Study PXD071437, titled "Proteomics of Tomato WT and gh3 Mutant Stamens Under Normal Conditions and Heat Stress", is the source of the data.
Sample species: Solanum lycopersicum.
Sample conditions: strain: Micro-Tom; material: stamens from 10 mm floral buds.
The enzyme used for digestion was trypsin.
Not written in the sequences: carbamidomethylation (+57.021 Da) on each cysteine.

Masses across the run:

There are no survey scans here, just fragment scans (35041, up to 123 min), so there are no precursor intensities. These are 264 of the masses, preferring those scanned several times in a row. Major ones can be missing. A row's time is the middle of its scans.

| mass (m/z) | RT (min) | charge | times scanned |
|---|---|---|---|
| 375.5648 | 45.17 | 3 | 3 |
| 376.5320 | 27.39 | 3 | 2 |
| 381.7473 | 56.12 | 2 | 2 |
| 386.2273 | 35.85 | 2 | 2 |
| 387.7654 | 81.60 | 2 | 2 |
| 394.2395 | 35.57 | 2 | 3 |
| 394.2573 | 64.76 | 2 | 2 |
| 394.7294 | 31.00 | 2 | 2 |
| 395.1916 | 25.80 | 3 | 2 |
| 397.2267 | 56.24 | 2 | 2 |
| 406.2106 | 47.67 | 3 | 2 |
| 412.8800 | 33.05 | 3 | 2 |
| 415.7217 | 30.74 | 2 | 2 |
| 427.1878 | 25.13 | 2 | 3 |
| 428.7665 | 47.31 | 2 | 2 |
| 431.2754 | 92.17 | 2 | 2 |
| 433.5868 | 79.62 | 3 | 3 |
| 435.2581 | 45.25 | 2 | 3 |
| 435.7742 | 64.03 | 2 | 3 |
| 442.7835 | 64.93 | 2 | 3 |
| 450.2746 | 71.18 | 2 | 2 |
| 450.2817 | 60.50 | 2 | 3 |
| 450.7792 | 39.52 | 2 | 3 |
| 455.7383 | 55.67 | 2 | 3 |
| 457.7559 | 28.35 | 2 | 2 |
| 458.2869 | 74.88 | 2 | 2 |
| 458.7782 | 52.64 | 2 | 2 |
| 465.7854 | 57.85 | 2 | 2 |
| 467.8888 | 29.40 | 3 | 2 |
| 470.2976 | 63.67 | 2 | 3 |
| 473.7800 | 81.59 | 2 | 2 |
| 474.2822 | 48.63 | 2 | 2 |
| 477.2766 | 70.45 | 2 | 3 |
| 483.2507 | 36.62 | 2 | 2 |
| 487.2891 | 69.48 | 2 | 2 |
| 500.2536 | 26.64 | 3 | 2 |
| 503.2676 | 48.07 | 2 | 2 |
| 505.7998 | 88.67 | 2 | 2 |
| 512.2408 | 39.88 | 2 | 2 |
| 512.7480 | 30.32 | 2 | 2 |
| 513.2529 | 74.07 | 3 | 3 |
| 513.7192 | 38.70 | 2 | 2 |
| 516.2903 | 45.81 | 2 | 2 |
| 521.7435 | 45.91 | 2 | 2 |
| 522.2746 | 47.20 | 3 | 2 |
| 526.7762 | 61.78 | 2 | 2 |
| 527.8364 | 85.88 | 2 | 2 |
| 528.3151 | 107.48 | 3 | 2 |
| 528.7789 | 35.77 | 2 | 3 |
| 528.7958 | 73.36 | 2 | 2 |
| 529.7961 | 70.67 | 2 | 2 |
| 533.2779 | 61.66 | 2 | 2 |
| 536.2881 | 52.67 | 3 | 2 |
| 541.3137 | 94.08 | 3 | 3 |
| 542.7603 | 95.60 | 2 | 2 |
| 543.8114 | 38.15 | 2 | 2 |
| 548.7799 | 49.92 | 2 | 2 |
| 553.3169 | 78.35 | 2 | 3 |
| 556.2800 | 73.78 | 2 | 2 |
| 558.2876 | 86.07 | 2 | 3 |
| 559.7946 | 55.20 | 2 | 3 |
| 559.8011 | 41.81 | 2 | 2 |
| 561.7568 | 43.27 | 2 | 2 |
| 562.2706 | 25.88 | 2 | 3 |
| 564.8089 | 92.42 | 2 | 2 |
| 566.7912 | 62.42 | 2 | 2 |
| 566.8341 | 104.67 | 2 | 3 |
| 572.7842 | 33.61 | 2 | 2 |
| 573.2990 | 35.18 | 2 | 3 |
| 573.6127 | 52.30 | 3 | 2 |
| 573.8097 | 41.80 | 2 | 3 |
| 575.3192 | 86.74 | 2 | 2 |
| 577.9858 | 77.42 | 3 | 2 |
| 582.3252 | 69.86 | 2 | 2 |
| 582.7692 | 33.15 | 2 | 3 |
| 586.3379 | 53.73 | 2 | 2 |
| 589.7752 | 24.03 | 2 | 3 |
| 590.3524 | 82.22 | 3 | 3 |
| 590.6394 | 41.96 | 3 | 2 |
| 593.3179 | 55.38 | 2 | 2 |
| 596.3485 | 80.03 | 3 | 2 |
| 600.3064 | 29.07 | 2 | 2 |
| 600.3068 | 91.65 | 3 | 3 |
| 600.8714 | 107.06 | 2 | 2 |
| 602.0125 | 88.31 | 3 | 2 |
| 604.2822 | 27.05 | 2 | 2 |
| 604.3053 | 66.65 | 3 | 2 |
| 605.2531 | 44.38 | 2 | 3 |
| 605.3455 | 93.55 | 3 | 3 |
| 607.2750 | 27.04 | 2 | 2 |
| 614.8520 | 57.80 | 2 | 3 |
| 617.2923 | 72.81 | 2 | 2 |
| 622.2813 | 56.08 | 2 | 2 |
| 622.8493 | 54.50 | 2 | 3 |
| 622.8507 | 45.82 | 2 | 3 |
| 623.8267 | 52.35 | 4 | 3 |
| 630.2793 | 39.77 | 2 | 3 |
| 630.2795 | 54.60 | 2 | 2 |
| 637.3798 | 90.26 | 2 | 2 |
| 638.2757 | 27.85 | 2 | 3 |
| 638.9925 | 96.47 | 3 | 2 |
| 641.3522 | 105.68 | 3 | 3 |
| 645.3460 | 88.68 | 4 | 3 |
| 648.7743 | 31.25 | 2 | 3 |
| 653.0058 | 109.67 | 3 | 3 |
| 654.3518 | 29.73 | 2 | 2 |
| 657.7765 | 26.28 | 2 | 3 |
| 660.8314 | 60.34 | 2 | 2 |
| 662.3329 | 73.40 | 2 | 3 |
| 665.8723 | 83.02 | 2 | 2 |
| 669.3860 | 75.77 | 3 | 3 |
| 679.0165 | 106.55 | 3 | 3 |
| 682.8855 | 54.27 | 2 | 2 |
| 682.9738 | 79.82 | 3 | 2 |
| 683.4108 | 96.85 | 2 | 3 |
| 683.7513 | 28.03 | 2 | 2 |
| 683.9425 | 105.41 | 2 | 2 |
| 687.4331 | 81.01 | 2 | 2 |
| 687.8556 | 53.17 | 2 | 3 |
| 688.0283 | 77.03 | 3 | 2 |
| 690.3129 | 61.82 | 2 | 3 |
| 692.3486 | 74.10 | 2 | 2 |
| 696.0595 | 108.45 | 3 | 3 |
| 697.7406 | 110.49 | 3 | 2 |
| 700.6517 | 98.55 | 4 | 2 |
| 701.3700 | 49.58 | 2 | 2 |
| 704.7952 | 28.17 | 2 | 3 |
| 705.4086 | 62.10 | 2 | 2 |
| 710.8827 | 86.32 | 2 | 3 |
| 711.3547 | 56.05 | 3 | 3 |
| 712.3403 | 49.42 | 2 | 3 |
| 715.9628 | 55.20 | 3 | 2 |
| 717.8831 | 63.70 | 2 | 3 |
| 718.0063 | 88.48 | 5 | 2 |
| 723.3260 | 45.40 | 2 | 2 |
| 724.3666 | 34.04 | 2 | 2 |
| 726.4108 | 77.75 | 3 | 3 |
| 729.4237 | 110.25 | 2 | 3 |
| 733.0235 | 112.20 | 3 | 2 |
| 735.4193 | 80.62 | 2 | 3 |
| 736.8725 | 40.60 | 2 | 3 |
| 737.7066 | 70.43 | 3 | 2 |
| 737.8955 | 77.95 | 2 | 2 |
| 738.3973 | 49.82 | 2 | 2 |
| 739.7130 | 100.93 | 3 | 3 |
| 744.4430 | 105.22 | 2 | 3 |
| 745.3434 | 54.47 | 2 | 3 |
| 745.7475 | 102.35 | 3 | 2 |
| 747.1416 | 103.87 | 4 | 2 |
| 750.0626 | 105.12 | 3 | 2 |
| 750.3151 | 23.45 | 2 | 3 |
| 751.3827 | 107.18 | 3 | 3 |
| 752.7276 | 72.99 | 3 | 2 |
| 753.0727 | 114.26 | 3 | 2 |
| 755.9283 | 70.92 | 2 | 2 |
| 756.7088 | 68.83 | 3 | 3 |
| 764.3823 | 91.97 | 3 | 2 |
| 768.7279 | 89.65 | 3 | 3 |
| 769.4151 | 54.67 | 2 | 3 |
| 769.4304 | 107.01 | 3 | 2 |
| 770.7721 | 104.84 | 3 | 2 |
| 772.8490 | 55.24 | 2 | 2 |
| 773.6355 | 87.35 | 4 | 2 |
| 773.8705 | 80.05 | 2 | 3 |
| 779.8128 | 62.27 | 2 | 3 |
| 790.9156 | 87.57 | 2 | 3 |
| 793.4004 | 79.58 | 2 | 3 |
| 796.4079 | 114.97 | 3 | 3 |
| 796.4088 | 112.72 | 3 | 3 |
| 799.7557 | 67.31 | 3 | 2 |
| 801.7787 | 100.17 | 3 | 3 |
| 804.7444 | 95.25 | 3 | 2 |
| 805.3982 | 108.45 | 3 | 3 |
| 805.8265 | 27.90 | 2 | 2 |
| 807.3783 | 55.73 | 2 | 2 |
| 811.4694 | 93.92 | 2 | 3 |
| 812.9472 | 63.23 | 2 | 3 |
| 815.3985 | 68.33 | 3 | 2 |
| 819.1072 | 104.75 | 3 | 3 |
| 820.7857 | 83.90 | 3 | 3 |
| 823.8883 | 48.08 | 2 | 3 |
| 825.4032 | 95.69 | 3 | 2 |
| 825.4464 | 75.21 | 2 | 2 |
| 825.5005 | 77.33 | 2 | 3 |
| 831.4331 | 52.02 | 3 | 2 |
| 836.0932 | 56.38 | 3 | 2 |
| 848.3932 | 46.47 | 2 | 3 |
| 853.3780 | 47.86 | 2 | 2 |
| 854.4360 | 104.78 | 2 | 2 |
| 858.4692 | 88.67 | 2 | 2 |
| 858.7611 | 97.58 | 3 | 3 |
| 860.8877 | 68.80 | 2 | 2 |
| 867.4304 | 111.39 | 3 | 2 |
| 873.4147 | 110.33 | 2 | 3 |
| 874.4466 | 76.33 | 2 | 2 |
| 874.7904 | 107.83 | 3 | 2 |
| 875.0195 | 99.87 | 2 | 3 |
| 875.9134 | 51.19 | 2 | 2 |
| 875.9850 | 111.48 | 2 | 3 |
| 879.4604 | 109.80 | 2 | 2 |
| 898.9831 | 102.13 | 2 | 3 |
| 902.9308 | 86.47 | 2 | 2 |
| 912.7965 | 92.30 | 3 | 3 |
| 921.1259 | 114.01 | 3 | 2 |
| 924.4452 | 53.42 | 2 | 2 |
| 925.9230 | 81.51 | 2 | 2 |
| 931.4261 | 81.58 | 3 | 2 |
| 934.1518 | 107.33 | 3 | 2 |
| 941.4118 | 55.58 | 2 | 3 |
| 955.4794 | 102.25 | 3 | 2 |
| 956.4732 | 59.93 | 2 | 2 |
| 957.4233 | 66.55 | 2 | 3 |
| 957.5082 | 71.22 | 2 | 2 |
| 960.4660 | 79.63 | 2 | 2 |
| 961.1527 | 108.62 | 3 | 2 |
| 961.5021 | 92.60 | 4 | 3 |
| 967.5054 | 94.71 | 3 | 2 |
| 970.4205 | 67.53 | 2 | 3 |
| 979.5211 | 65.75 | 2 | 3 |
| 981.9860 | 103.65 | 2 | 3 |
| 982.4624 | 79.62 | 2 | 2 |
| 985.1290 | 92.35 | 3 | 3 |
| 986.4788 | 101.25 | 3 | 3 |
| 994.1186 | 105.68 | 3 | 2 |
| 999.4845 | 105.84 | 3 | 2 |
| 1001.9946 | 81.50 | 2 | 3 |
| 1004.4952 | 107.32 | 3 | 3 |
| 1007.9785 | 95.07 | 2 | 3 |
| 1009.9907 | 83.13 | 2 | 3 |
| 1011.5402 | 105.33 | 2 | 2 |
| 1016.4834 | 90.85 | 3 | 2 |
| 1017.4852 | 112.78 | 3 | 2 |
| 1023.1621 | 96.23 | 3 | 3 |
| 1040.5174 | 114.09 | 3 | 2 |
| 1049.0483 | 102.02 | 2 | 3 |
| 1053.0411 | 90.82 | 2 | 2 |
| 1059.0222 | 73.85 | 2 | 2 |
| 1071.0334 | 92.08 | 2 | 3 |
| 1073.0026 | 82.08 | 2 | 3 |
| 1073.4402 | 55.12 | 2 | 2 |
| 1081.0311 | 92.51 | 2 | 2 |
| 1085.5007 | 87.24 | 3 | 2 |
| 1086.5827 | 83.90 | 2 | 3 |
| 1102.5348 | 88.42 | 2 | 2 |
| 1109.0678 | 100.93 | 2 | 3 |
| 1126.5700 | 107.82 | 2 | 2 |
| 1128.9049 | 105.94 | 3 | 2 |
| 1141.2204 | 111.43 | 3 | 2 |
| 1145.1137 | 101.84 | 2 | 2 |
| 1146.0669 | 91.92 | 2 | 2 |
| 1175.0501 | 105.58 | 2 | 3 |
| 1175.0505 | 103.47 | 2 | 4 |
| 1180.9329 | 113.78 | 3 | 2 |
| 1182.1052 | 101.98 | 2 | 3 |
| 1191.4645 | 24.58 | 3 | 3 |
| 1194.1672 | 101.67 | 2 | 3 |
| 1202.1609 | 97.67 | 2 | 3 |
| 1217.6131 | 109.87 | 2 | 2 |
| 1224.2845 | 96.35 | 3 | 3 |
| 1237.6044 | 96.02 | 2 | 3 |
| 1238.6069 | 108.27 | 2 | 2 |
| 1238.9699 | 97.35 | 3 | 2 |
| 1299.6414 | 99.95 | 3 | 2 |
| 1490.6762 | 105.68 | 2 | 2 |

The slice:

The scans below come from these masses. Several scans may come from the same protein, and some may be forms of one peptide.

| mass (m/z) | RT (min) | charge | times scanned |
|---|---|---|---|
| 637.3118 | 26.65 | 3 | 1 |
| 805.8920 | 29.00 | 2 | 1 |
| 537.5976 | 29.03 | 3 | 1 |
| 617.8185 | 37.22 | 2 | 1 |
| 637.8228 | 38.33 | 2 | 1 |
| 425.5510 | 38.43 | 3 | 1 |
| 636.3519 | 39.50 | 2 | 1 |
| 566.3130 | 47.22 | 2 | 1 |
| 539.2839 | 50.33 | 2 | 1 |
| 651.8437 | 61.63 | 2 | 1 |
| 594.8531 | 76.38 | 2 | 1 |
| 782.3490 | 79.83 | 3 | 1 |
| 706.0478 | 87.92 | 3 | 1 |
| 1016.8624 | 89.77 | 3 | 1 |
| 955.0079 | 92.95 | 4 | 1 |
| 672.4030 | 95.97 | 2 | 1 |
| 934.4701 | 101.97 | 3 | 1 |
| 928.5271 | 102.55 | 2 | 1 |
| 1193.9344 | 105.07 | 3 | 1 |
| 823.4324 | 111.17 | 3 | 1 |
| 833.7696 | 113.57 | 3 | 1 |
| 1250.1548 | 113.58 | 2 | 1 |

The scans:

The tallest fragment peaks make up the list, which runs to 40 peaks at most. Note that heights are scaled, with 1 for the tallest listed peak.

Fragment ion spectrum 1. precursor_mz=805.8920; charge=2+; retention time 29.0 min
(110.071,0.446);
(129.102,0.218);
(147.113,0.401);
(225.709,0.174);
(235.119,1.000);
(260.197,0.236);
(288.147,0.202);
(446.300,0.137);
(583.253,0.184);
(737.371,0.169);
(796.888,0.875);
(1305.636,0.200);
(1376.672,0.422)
Candidates: {"HPAESNNATNESVLK": "highly likely"}
Source protein: Pyruvate kinase (A0A3Q7IMV7)
Peak assignments:
110.07: imm. H
129.10: y_1-H2O
147.11: y_1
235.12: b_2
260.20: y_2
288.15: b_3-H2O
446.30: y_4
583.25: b_11²⁺
737.37: y_14²⁺
796.89: precursor-H2O²⁺
1305.64: y_12
1376.67: y_13

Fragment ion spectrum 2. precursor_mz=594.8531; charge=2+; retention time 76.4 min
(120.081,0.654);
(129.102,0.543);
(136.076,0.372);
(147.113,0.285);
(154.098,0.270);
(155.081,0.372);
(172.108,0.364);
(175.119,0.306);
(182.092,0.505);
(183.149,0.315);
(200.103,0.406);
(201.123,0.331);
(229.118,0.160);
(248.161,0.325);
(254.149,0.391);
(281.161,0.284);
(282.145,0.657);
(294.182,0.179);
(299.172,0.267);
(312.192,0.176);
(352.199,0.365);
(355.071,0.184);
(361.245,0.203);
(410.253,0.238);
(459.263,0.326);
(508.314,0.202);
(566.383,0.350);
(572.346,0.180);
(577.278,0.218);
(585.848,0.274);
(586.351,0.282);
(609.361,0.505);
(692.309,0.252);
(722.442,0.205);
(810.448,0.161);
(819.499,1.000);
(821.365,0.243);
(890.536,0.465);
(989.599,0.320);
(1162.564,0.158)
Candidates: {"QAVAPITFLTK": "almost certain"}
Source protein: Sulfurtransferase (MST1, C0LIR4)
Peak assignments:
120.08: imm. F
129.10: y_1-H2O
147.11: y_1
172.11: a_2
182.09: b_2-H2O
200.10: b_2
248.16: y_2
281.16: b_3-H2O
282.15: b_3-NH3
294.18: PIT-H2O internal
299.17: b_3
312.19: PIT internal
352.20: b_4-H2O
361.25: y_3
410.25: y_7²⁺
459.26: PITF internal
508.31: y_4
572.35: PITFL internal
585.85: precursor-H2O²⁺
586.35: precursor-H2O²⁺+i
609.36: y_5
722.44: y_6
810.45: b_8-H2O
819.50: y_7
890.54: y_8
989.60: y_9

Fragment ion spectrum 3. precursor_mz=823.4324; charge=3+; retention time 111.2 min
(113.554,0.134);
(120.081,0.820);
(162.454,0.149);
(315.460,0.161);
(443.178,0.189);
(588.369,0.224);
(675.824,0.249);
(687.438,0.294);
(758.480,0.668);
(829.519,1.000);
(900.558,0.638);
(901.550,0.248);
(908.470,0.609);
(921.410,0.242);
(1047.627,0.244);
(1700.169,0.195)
Candidates: {"TTNLPHMLPSEEAFAAAVSALGIK": "highly likely"}
Source protein: a variant or close relative of Sulfurtransferase (MST1, C0LIR4)
Peak assignments:
120.08: imm. F
443.18: PSEE internal
588.37: y_6
675.82: b_12²⁺
687.44: y_7
758.48: y_8
829.52: y_9
900.56: y_10
908.47: b_8
1047.63: y_11

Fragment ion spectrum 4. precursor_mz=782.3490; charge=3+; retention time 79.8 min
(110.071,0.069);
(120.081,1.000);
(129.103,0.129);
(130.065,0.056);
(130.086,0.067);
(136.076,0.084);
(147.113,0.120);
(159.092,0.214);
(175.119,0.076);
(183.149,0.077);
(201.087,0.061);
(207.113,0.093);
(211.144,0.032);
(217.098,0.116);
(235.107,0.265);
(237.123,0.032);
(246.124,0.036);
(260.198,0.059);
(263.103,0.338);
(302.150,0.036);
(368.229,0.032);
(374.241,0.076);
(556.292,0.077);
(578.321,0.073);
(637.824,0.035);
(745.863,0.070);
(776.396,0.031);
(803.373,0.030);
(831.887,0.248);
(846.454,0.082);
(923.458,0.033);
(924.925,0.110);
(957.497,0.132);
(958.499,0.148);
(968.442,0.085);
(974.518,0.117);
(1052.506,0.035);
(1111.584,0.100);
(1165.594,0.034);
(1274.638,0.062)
Candidates: {"FDFSWGDSEYHQETLENLK": "almost certain"}
Source protein: Pyruvate kinase (A0A3Q7IMV7)
Peak assignments:
110.07: imm. H
120.08: imm. F
129.10: y_1-H2O
130.09: y_1-NH3
136.08: imm. Y
147.11: y_1
159.09: imm. W
235.11: a_2
260.20: y_2
263.10: b_2
374.24: y_3
556.29: y_9²⁺
637.82: y_10²⁺
745.86: y_12²⁺
803.37: y_13²⁺
831.89: y_14²⁺
846.45: y_7
924.93: y_15²⁺
957.50: y_8-NH3
958.50: y_8-NH3+i
968.44: y_16²⁺
974.52: y_8
1111.58: y_9
1274.64: y_10
Further peaks fit a co-eluting peptide: EAIGEVSYGAGFIEFSAEEGKR, 3+, precursor 782.71. Ions: y_1 175.12, b_2 201.09, y_7 776.40, y_8 923.46, y_9 1052.51, y_10 1165.59

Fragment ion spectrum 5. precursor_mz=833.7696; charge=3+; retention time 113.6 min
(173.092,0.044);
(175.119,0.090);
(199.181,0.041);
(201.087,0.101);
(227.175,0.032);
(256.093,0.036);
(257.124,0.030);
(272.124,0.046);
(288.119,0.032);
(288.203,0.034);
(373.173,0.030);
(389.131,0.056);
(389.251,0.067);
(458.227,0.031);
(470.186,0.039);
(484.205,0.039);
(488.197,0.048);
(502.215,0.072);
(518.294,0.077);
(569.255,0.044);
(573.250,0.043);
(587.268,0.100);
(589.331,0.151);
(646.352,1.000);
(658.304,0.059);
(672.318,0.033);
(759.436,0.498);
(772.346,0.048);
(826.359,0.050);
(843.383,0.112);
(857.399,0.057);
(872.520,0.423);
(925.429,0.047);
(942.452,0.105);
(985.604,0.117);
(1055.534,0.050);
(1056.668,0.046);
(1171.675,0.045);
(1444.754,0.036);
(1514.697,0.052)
Candidates: {"AEATDVANAVLDGTDAILLGAETLR": "almost certain"}
Source protein: Pyruvate kinase (A0A3Q7IMV7)
Peak assignments:
173.09: a_2
175.12: y_1
199.18: IL-CO internal
201.09: b_2
227.18: IL internal
257.12: ANA internal
272.12: b_3
288.12: ATD internal
288.20: y_2
373.17: b_4
389.13: DGTD internal
389.25: y_3
470.19: b_5-H2O
488.20: b_5
518.29: y_4
569.26: b_6-H2O
587.27: b_6
589.33: y_5
646.35: y_6
658.30: b_7
759.44: y_7
772.35: b_8
826.36: b_9-NH3
843.38: b_9
872.52: y_8
925.43: b_10-NH3
942.45: b_10
985.60: y_9
1055.53: b_11
1171.68: y_11
1444.75: y_14
1514.70: b_16

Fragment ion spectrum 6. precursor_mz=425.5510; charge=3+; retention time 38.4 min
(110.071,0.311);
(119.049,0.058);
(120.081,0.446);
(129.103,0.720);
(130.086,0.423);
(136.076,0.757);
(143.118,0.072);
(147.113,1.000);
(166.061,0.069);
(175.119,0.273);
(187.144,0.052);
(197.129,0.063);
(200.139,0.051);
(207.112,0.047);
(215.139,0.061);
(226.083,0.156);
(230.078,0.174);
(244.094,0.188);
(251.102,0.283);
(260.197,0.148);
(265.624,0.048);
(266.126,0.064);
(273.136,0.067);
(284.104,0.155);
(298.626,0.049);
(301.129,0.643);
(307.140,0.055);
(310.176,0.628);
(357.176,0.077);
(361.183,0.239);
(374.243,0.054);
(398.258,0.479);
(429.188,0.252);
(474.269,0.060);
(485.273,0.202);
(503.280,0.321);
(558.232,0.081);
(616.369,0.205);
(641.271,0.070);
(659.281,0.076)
Against scan 4, this peptide measures about 1070.39 Da lighter. Recurring here: scan 4's y_1, y_2 and y_3.
Candidates: {"YHQETLENLK": "almost certain"}
Source protein: Pyruvate kinase (A0A3Q7IMV7)
Peak assignments:
110.07: imm. H
129.10: y_1-H2O
130.09: y_1-NH3
136.08: imm. Y
147.11: y_1
187.14: TL-CO internal
197.13: TL-H2O internal
215.14: TL internal
226.08: EN-H2O internal
244.09: EN internal
260.20: y_2
266.13: HQ internal
273.14: a_2
301.13: b_2
357.18: LEN internal
374.24: y_3
429.19: b_3
485.27: y_4-H2O
503.28: y_4
558.23: b_4
616.37: y_5
641.27: b_5-H2O
659.28: b_5

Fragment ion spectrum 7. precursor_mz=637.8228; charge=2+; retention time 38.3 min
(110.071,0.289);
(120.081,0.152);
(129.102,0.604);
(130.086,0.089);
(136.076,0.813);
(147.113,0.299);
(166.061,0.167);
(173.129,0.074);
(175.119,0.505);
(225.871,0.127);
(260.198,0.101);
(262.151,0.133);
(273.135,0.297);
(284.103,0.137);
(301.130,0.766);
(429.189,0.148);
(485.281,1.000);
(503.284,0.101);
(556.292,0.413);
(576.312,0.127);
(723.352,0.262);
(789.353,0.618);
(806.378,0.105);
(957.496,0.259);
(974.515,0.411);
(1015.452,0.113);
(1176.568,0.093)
The same neutral mass as scan 6, at another charge and at about the same time. Recurring here: that scan's b_2, b_3, y_1, y_2 and y_4.
Candidates: {"YHQETLENLK": "almost certain"}
Source protein: Pyruvate kinase (A0A3Q7IMV7)
Peak assignments:
110.07: imm. H
129.10: y_1-H2O
130.09: y_1-NH3
136.08: imm. Y
147.11: y_1
260.20: y_2
273.14: a_2
301.13: b_2
429.19: b_3
503.28: y_4
556.29: y_9²⁺
957.50: y_8-NH3
974.52: y_8
1015.45: b_8

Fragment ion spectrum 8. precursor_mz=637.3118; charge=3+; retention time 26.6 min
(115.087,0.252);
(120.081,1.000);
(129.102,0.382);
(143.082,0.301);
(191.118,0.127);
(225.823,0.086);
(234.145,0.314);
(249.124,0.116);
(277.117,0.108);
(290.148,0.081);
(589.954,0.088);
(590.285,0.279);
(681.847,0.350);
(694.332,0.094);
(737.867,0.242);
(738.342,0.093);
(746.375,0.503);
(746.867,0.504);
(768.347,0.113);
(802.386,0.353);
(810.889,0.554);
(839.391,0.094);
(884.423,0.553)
Candidates: {"AAFEALAGKKM(ox)SEPDSGGK": "about even"}
Source protein: RNA helicase (LOC101245407, A0A3Q7EMF2), if the peptide is right
Peak assignments:
115.09: a_2
120.08: imm. F
129.10: y_1-H2O
143.08: b_2
249.12: FE-CO internal
277.12: FE internal
290.15: b_3
589.95: y_17³⁺
590.29: y_11²⁺
737.87: y_15-NH3²⁺
746.38: y_15²⁺
802.39: y_16-NH3²⁺
810.89: y_16²⁺
884.42: y_17²⁺

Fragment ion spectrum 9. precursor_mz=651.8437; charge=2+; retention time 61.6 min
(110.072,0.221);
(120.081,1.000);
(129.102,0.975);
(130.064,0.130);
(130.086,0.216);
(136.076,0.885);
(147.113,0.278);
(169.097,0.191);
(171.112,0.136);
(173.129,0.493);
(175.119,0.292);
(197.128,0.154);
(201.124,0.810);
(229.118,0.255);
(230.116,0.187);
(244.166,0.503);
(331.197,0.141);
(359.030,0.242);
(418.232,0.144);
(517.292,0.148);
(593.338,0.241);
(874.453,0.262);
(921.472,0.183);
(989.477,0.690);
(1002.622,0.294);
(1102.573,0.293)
Candidates: {"LSLDEDLVSSPK": "about even", "LSLDEDIVSSPK": "about even"}
Leucine and isoleucine cannot be told apart here.
Source protein: CYTH domain-containing protein (LOC101249548, A0A3Q7GFY8)
Peak assignments (best match):
129.10: y_1-H2O
130.09: y_1-NH3
147.11: y_1
173.13: a_2
201.12: b_2
229.12: LD internal
244.17: y_2
331.20: y_3
418.23: y_4
517.29: y_5
874.45: y_8
989.48: y_9
1102.57: y_10

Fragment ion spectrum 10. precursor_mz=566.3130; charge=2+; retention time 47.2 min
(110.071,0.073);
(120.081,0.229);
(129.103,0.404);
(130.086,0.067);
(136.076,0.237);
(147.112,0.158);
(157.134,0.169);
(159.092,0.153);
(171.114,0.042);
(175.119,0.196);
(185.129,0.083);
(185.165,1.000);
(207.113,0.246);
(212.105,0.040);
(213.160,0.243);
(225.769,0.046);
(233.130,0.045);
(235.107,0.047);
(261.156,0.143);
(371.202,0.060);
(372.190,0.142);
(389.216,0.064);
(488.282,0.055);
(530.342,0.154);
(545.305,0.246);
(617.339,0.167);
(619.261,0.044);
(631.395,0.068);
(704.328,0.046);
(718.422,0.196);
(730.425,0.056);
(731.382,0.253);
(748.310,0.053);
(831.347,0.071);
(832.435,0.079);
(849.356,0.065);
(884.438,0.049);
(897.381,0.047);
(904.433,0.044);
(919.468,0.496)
Candidates: {"VISTWGVQNK": "almost certain"}
Source protein: Pyruvate kinase (A0A3Q7IMV7)
Peak assignments:
129.10: y_1-H2O
130.09: y_1-NH3
147.11: y_1
159.09: imm. W
185.17: a_2
213.16: b_2
261.16: y_2
371.20: y_3-H2O
372.19: y_3-NH3
389.22: y_3
488.28: y_4
545.31: y_5
731.38: y_6
832.44: y_7
919.47: y_8

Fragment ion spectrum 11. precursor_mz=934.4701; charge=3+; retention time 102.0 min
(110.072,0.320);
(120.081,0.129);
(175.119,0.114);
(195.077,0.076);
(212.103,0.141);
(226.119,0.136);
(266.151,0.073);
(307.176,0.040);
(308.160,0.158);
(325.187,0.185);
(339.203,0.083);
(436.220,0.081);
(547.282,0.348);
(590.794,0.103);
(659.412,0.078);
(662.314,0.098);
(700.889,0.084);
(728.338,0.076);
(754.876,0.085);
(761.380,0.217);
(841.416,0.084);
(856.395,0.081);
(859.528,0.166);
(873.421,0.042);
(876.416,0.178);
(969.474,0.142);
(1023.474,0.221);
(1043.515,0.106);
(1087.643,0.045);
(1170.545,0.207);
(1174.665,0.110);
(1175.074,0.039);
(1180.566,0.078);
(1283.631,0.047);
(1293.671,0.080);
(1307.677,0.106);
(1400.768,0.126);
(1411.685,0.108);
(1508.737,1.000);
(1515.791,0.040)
Candidates: {"NPLQEYQVAHIPGALFFDVDGISDR": "almost certain"}
Source protein: Sulfurtransferase (MST1, C0LIR4)
Peak assignments:
110.07: imm. H
120.08: imm. F
175.12: y_1
195.08: b_2-NH3
212.10: b_2
226.12: PGA internal
307.18: b_3-H2O
308.16: b_3-NH3
325.19: b_3
339.20: PLQ internal
436.22: b_4-NH3
547.28: y_5
590.79: b_10²⁺
662.31: y_6
728.34: b_6-NH3
754.88: y_14²⁺
761.38: y_7
856.40: b_7-NH3
873.42: b_7
876.42: y_8
1023.47: y_9
1043.52: b_9
1170.55: y_10
1175.07: y_21²⁺
1180.57: b_10
1283.63: y_11
1293.67: b_11
1411.69: y_13
1508.74: y_14

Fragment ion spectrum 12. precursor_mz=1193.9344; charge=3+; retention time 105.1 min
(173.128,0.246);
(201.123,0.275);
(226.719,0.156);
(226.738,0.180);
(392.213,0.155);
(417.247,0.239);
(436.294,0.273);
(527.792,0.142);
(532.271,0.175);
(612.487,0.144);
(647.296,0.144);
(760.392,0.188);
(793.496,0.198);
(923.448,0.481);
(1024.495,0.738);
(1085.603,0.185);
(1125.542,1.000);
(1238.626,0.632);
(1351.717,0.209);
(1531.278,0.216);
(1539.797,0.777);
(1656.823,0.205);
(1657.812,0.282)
Candidates: unassigned

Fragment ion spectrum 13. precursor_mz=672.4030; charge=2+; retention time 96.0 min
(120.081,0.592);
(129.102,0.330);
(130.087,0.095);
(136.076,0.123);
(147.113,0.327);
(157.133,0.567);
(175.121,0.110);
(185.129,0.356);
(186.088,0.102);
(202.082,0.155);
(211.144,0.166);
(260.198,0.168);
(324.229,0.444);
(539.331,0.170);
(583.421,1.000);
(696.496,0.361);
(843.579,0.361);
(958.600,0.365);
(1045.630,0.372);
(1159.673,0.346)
Candidates: {"IANSDFLPLLIK": "almost certain"}
Source protein: Uncharacterized protein (LOC101268761, A0A3Q7HCK4)
Peak assignments:
120.08: imm. F
129.10: y_1-H2O
130.09: y_1-NH3
147.11: y_1
157.13: a_2
185.13: b_2
186.09: AN internal
202.08: NS internal
211.14: LP internal
260.20: y_2
324.23: LPL internal
583.42: y_5
696.50: y_6
843.58: y_7
958.60: y_8
1045.63: y_9
1159.67: y_10

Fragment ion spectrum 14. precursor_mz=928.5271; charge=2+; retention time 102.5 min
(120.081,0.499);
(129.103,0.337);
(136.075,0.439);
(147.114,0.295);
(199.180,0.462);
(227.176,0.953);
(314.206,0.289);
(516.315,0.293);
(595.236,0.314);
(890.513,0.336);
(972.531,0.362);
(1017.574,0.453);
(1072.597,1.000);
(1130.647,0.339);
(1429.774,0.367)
Candidates: {"ILSIDLETGLDAVLQQK": "highly likely"}
Source protein: Uncharacterized protein (LOC101268761, A0A3Q7HCK4)
Peak assignments:
129.10: y_1-H2O
147.11: y_1
199.18: a_2
227.18: b_2
314.21: b_3
516.32: y_4
1072.60: y_10
1429.77: y_13

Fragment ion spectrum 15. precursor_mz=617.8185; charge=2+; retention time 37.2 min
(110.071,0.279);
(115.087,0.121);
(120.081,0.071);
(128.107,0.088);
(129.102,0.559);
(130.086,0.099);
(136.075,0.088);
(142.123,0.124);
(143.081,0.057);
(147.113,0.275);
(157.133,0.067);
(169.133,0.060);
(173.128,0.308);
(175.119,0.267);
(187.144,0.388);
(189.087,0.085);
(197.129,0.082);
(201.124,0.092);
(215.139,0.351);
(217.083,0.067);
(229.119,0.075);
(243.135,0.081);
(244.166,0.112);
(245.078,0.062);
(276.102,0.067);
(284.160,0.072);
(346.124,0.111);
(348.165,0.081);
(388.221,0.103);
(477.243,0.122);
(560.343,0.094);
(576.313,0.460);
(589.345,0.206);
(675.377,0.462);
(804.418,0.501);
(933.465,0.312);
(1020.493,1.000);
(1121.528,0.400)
Candidates: {"ITSEEVVNSTR": "almost certain"}
Source protein: Uncharacterized protein (LOC101268761, A0A3Q7HCK4)
Peak assignments:
175.12: y_1
187.14: a_2
189.09: TS internal
197.13: b_2-H2O
201.12: EV-CO internal
215.14: b_2
217.08: SE internal
229.12: EV internal
284.16: b_3-H2O
346.12: SEE internal
477.24: y_4
576.31: y_5
675.38: y_6
804.42: y_7
933.47: y_8
1020.49: y_9
1121.53: y_10

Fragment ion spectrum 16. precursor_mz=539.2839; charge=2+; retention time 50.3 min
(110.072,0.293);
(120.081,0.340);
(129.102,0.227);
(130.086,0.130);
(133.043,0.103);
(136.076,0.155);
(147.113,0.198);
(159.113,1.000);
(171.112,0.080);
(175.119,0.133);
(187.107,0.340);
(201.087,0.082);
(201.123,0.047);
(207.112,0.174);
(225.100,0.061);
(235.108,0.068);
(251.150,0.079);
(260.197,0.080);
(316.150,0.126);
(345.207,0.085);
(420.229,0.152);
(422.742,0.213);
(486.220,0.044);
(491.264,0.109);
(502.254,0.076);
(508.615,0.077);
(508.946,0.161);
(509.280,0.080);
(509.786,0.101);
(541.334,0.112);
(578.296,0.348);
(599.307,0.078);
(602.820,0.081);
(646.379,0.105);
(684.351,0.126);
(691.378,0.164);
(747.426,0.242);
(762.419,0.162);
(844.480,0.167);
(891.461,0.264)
Candidates: {"SVEAISACLK": "almost certain"}
Source protein: Pyruvate kinase (A0A3Q7IMV7)
Peak assignments:
129.10: y_1-H2O
130.09: y_1-NH3
133.04: imm. C(cam)
147.11: y_1
159.11: a_2
187.11: b_2
201.09: EA internal
201.12: IS internal
260.20: y_2
316.15: b_3
420.23: y_3
491.26: y_4
578.30: y_5
691.38: y_6
762.42: y_7
891.46: y_8

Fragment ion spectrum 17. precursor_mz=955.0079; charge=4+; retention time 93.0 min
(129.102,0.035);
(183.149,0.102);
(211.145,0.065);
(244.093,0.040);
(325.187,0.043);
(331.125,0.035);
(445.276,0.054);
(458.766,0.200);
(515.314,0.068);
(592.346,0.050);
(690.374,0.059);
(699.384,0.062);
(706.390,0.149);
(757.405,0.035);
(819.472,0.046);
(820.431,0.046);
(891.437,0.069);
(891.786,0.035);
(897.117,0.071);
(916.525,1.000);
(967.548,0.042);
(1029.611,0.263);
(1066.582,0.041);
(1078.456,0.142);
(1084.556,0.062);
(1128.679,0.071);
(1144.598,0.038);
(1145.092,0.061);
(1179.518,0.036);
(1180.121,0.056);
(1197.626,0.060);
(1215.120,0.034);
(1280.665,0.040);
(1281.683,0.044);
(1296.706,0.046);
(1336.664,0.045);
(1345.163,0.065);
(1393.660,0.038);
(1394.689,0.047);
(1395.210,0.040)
Candidates: {"ETPISLKEDAIVTLTPHQGQEASNEVLPINFGGLAK": "highly likely"}
Source protein: Pyruvate kinase (A0A3Q7IMV7)
Peak assignments:
129.10: y_1-H2O
183.15: PI-CO internal
211.15: PI internal
244.09: NE internal
325.19: PIN internal
331.13: SNE internal
445.28: y_5
458.77: y_9²⁺
515.31: y_10²⁺
592.35: y_6
690.37: b_13-H2O²⁺
699.38: b_13²⁺
706.39: y_7
819.47: y_8
897.12: b_25³⁺
916.53: y_9
1029.61: y_10
1084.56: b_10
1128.68: y_11
1144.60: b_21²⁺
1145.09: y_22-H2O²⁺
1180.12: b_22²⁺
1197.63: b_11
1215.12: b_23-NH3²⁺
1280.67: b_24²⁺
1296.71: b_12
1336.66: b_25-NH3²⁺
1345.16: b_25²⁺
1394.69: b_26²⁺

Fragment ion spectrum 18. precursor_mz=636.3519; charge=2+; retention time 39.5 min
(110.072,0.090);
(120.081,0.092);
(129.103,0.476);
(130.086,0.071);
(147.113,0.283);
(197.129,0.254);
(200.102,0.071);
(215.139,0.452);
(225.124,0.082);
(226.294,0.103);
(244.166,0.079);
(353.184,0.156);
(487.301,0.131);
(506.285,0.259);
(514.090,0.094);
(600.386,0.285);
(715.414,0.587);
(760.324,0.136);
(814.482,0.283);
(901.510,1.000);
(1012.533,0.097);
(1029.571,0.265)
Candidates: {"ELQSVDISRPK": "almost certain"}
Source protein: V-type proton ATPase subunit S1/VOA1 transmembrane domain-containing protein (LOC101267442, A0A3Q7EDE4)
Peak assignments:
129.10: y_1-H2O
130.09: y_1-NH3
147.11: y_1
215.14: a_2
225.12: b_2-H2O
244.17: y_2
353.18: b_3-H2O
487.30: y_4
506.29: y_9-H2O²⁺
600.39: y_5
715.41: y_6
814.48: y_7
901.51: y_8
1012.53: y_9-NH3
1029.57: y_9

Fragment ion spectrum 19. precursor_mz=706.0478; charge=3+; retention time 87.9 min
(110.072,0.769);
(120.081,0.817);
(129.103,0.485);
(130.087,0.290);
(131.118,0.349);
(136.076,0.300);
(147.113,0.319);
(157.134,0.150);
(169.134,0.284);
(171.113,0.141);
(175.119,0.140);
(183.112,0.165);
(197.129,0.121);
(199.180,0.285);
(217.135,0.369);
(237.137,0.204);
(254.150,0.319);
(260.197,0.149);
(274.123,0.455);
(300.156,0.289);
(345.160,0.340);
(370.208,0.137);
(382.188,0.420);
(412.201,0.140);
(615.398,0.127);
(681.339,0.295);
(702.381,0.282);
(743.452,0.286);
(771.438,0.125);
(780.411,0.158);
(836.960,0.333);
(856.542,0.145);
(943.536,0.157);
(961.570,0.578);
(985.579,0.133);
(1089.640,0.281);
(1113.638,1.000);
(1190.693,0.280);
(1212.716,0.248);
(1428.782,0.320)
Candidates: {"LCAVMLDTVGAELQVVNKR": "almost certain"}
Source protein: Pyruvate kinase (A0A3Q7IMV7)
Peak assignments:
175.12: y_1
274.12: b_2
345.16: b_3
615.40: y_5
743.45: y_6
771.44: y_14²⁺
836.96: y_15²⁺
856.54: y_7
985.58: y_8
1113.64: y_10
1212.72: y_11
1428.78: y_13

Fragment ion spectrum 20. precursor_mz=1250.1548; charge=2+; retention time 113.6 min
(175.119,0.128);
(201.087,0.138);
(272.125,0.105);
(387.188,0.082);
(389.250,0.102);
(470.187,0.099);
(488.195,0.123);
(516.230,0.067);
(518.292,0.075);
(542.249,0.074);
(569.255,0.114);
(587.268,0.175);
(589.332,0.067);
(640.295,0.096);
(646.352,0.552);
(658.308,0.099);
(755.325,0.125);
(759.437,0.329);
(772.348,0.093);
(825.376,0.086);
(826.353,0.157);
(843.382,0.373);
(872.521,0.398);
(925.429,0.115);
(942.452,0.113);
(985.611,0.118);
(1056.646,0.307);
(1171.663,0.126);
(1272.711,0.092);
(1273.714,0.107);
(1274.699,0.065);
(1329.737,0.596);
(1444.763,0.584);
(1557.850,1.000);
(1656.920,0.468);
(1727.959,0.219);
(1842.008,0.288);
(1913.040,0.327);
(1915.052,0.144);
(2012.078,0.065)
The same neutral mass as scan 5, in a different charge state and at about the same time. Shared peaks include scan 5's y_4, y_5, y_6, y_7, y_8, y_9, y_11 and y_14.
Candidates: {"AEATDVANAVLDGTDAILLGAETLR": "almost certain"}
Source protein: Pyruvate kinase (A0A3Q7IMV7)
Peak assignments:
175.12: y_1
201.09: b_2
272.13: b_3
387.19: ATDV internal
389.25: y_3
470.19: b_5-H2O
488.20: b_5
518.29: y_4
569.26: b_6-H2O
587.27: b_6
589.33: y_5
640.30: b_7-H2O
646.35: y_6
658.31: b_7
755.33: b_8-NH3
759.44: y_7
772.35: b_8
825.38: b_9-H2O
826.35: b_9-NH3
843.38: b_9
872.52: y_8
925.43: b_10-NH3
942.45: b_10
985.61: y_9
1056.65: y_10
1171.66: y_11
1272.71: y_12
1273.71: y_12+i
1329.74: y_13
1444.76: y_14
1557.85: y_15
1656.92: y_16
1727.96: y_17
1842.01: y_18
1913.04: y_19
2012.08: y_20

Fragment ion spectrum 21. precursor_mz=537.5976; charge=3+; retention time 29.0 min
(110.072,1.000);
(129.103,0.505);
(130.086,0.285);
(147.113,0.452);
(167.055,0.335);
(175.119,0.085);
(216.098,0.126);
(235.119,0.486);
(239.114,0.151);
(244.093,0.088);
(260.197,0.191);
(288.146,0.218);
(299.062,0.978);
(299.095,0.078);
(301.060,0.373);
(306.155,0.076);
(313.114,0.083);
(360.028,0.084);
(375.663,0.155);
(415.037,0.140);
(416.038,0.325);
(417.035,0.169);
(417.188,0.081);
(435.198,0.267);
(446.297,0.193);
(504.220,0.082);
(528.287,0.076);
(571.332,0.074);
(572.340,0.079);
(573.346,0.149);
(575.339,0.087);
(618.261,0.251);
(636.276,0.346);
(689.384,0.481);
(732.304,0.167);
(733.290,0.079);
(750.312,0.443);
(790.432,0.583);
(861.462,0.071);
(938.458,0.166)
The same neutral mass as scan 1, at another charge and at about the same time. The peaks in common include scan 1's b_2, y_1, y_2 and y_4.
Candidates: {"HPAESNNATNESVLK": "almost certain"}
Source protein: Pyruvate kinase (A0A3Q7IMV7)
Peak assignments:
110.07: imm. H
129.10: y_1-H2O
130.09: y_1-NH3
147.11: y_1
216.10: TN internal
235.12: b_2
244.09: NE internal
260.20: y_2
288.15: b_3-H2O
306.16: b_3
375.66: b_7²⁺
417.19: b_4-H2O
435.20: b_4
446.30: y_4
504.22: b_5-H2O
575.34: y_5
618.26: b_6-H2O
636.28: b_6
689.38: y_6
732.30: b_7-H2O
733.29: b_7-NH3
750.31: b_7
790.43: y_7
861.46: y_8

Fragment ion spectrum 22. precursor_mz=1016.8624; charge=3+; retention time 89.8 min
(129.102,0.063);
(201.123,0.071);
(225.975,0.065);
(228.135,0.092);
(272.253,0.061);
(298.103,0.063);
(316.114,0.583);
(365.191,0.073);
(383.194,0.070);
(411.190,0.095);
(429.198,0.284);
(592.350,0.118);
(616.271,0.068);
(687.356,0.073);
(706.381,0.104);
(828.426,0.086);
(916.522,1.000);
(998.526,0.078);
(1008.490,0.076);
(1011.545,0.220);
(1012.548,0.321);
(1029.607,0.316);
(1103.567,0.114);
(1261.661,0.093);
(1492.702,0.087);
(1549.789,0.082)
Relative to scan 17, the neutral mass is about 768.44 Da lighter. The peaks in common include that scan's y_6, y_7, y_9 and y_10. Shifted by that mass: scan 17's b_10 to 316.11 (b_3 here), b_11 to 429.20 (b_4 here).
Candidates: {"EDAIVTLTPHQGQEASNEVLPINFGGLAK": "highly likely"}
Source protein: Pyruvate kinase (A0A3Q7IMV7)
Peak assignments:
129.10: y_1-H2O
201.12: y_2-NH3
228.14: IN internal
298.10: b_3-H2O
316.11: b_3
411.19: b_4-H2O
429.20: b_4
592.35: y_6
706.38: y_7
916.52: y_9
1029.61: y_10
1103.57: y_21²⁺

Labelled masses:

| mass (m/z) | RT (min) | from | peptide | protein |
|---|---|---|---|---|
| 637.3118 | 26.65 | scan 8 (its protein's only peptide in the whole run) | AAFEALAGKKM(ox)SEPDSGGK (uncertain) | RNA helicase (A0A3Q7EMF2), if the peptide is right (rests on one peptide) |
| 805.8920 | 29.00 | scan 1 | HPAESNNATNESVLK | Pyruvate kinase (A0A3Q7IMV7) |
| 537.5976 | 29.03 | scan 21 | HPAESNNATNESVLK | Pyruvate kinase (A0A3Q7IMV7) |
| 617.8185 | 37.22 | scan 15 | ITSEEVVNSTR | Uncharacterized protein (A0A3Q7HCK4) |
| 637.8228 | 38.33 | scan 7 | YHQETLENLK | Pyruvate kinase (A0A3Q7IMV7) |
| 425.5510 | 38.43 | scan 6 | YHQETLENLK | Pyruvate kinase (A0A3Q7IMV7) |
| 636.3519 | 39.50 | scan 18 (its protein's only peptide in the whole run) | ELQSVDISRPK | V-type proton ATPase subunit S1/VOA1 transmembrane domain-containing protein (A0A3Q7EDE4) (rests on one peptide) |
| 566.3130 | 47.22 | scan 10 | VISTWGVQNK | Pyruvate kinase (A0A3Q7IMV7) |
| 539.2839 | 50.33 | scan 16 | SVEAISACLK | Pyruvate kinase (A0A3Q7IMV7) |
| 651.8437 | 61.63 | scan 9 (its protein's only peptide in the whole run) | LSLDEDLVSSPK (I or L uncertain) | CYTH domain-containing protein (A0A3Q7GFY8) (rests on one peptide) |
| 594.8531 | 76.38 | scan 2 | QAVAPITFLTK | MST1 |
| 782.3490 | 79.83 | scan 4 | FDFSWGDSEYHQETLENLK | Pyruvate kinase (A0A3Q7IMV7) |
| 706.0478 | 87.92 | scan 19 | LCAVMLDTVGAELQVVNKR | Pyruvate kinase (A0A3Q7IMV7) |
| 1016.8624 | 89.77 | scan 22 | EDAIVTLTPHQGQEASNEVLPINFGGLAK | Pyruvate kinase (A0A3Q7IMV7) |
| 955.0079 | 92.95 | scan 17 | ETPISLKEDAIVTLTPHQGQEASNEVLPINFGGLAK | Pyruvate kinase (A0A3Q7IMV7) |
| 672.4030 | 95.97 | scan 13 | IANSDFLPLLIK | Uncharacterized protein (A0A3Q7HCK4) |
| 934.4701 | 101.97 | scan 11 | NPLQEYQVAHIPGALFFDVDGISDR | MST1 |
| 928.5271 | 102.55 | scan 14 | ILSIDLETGLDAVLQQK | Uncharacterized protein (A0A3Q7HCK4) |
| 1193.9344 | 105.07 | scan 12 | not assigned | - |
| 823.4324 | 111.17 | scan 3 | TTNLPHMLPSEEAFAAAVSALGIK | a variant or close relative of MST1 |
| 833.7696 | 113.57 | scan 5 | AEATDVANAVLDGTDAILLGAETLR | Pyruvate kinase (A0A3Q7IMV7) |
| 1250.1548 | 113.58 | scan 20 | AEATDVANAVLDGTDAILLGAETLR | Pyruvate kinase (A0A3Q7IMV7) |

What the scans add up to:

- Scans 1, 4, 5, 6, 7, 10, 16, 17, 19, 20, 21 and 22: 9 peptides of Pyruvate kinase (A0A3Q7IMV7). These scans cover residues 549-558, 566-584, 593-647, 718-727, 831-855 and 979-993 of its 1030 residues.
- Scans 2, 3 and 11: 3 peptides of Sulfurtransferase (MST1, C0LIR4) or of its close relatives.
- Scans 13, 14 and 15: 3 peptides of Uncharacterized protein (LOC101268761, A0A3Q7HCK4). These scans cover residues 206-217, 606-622 and 752-762 of its 837 residues.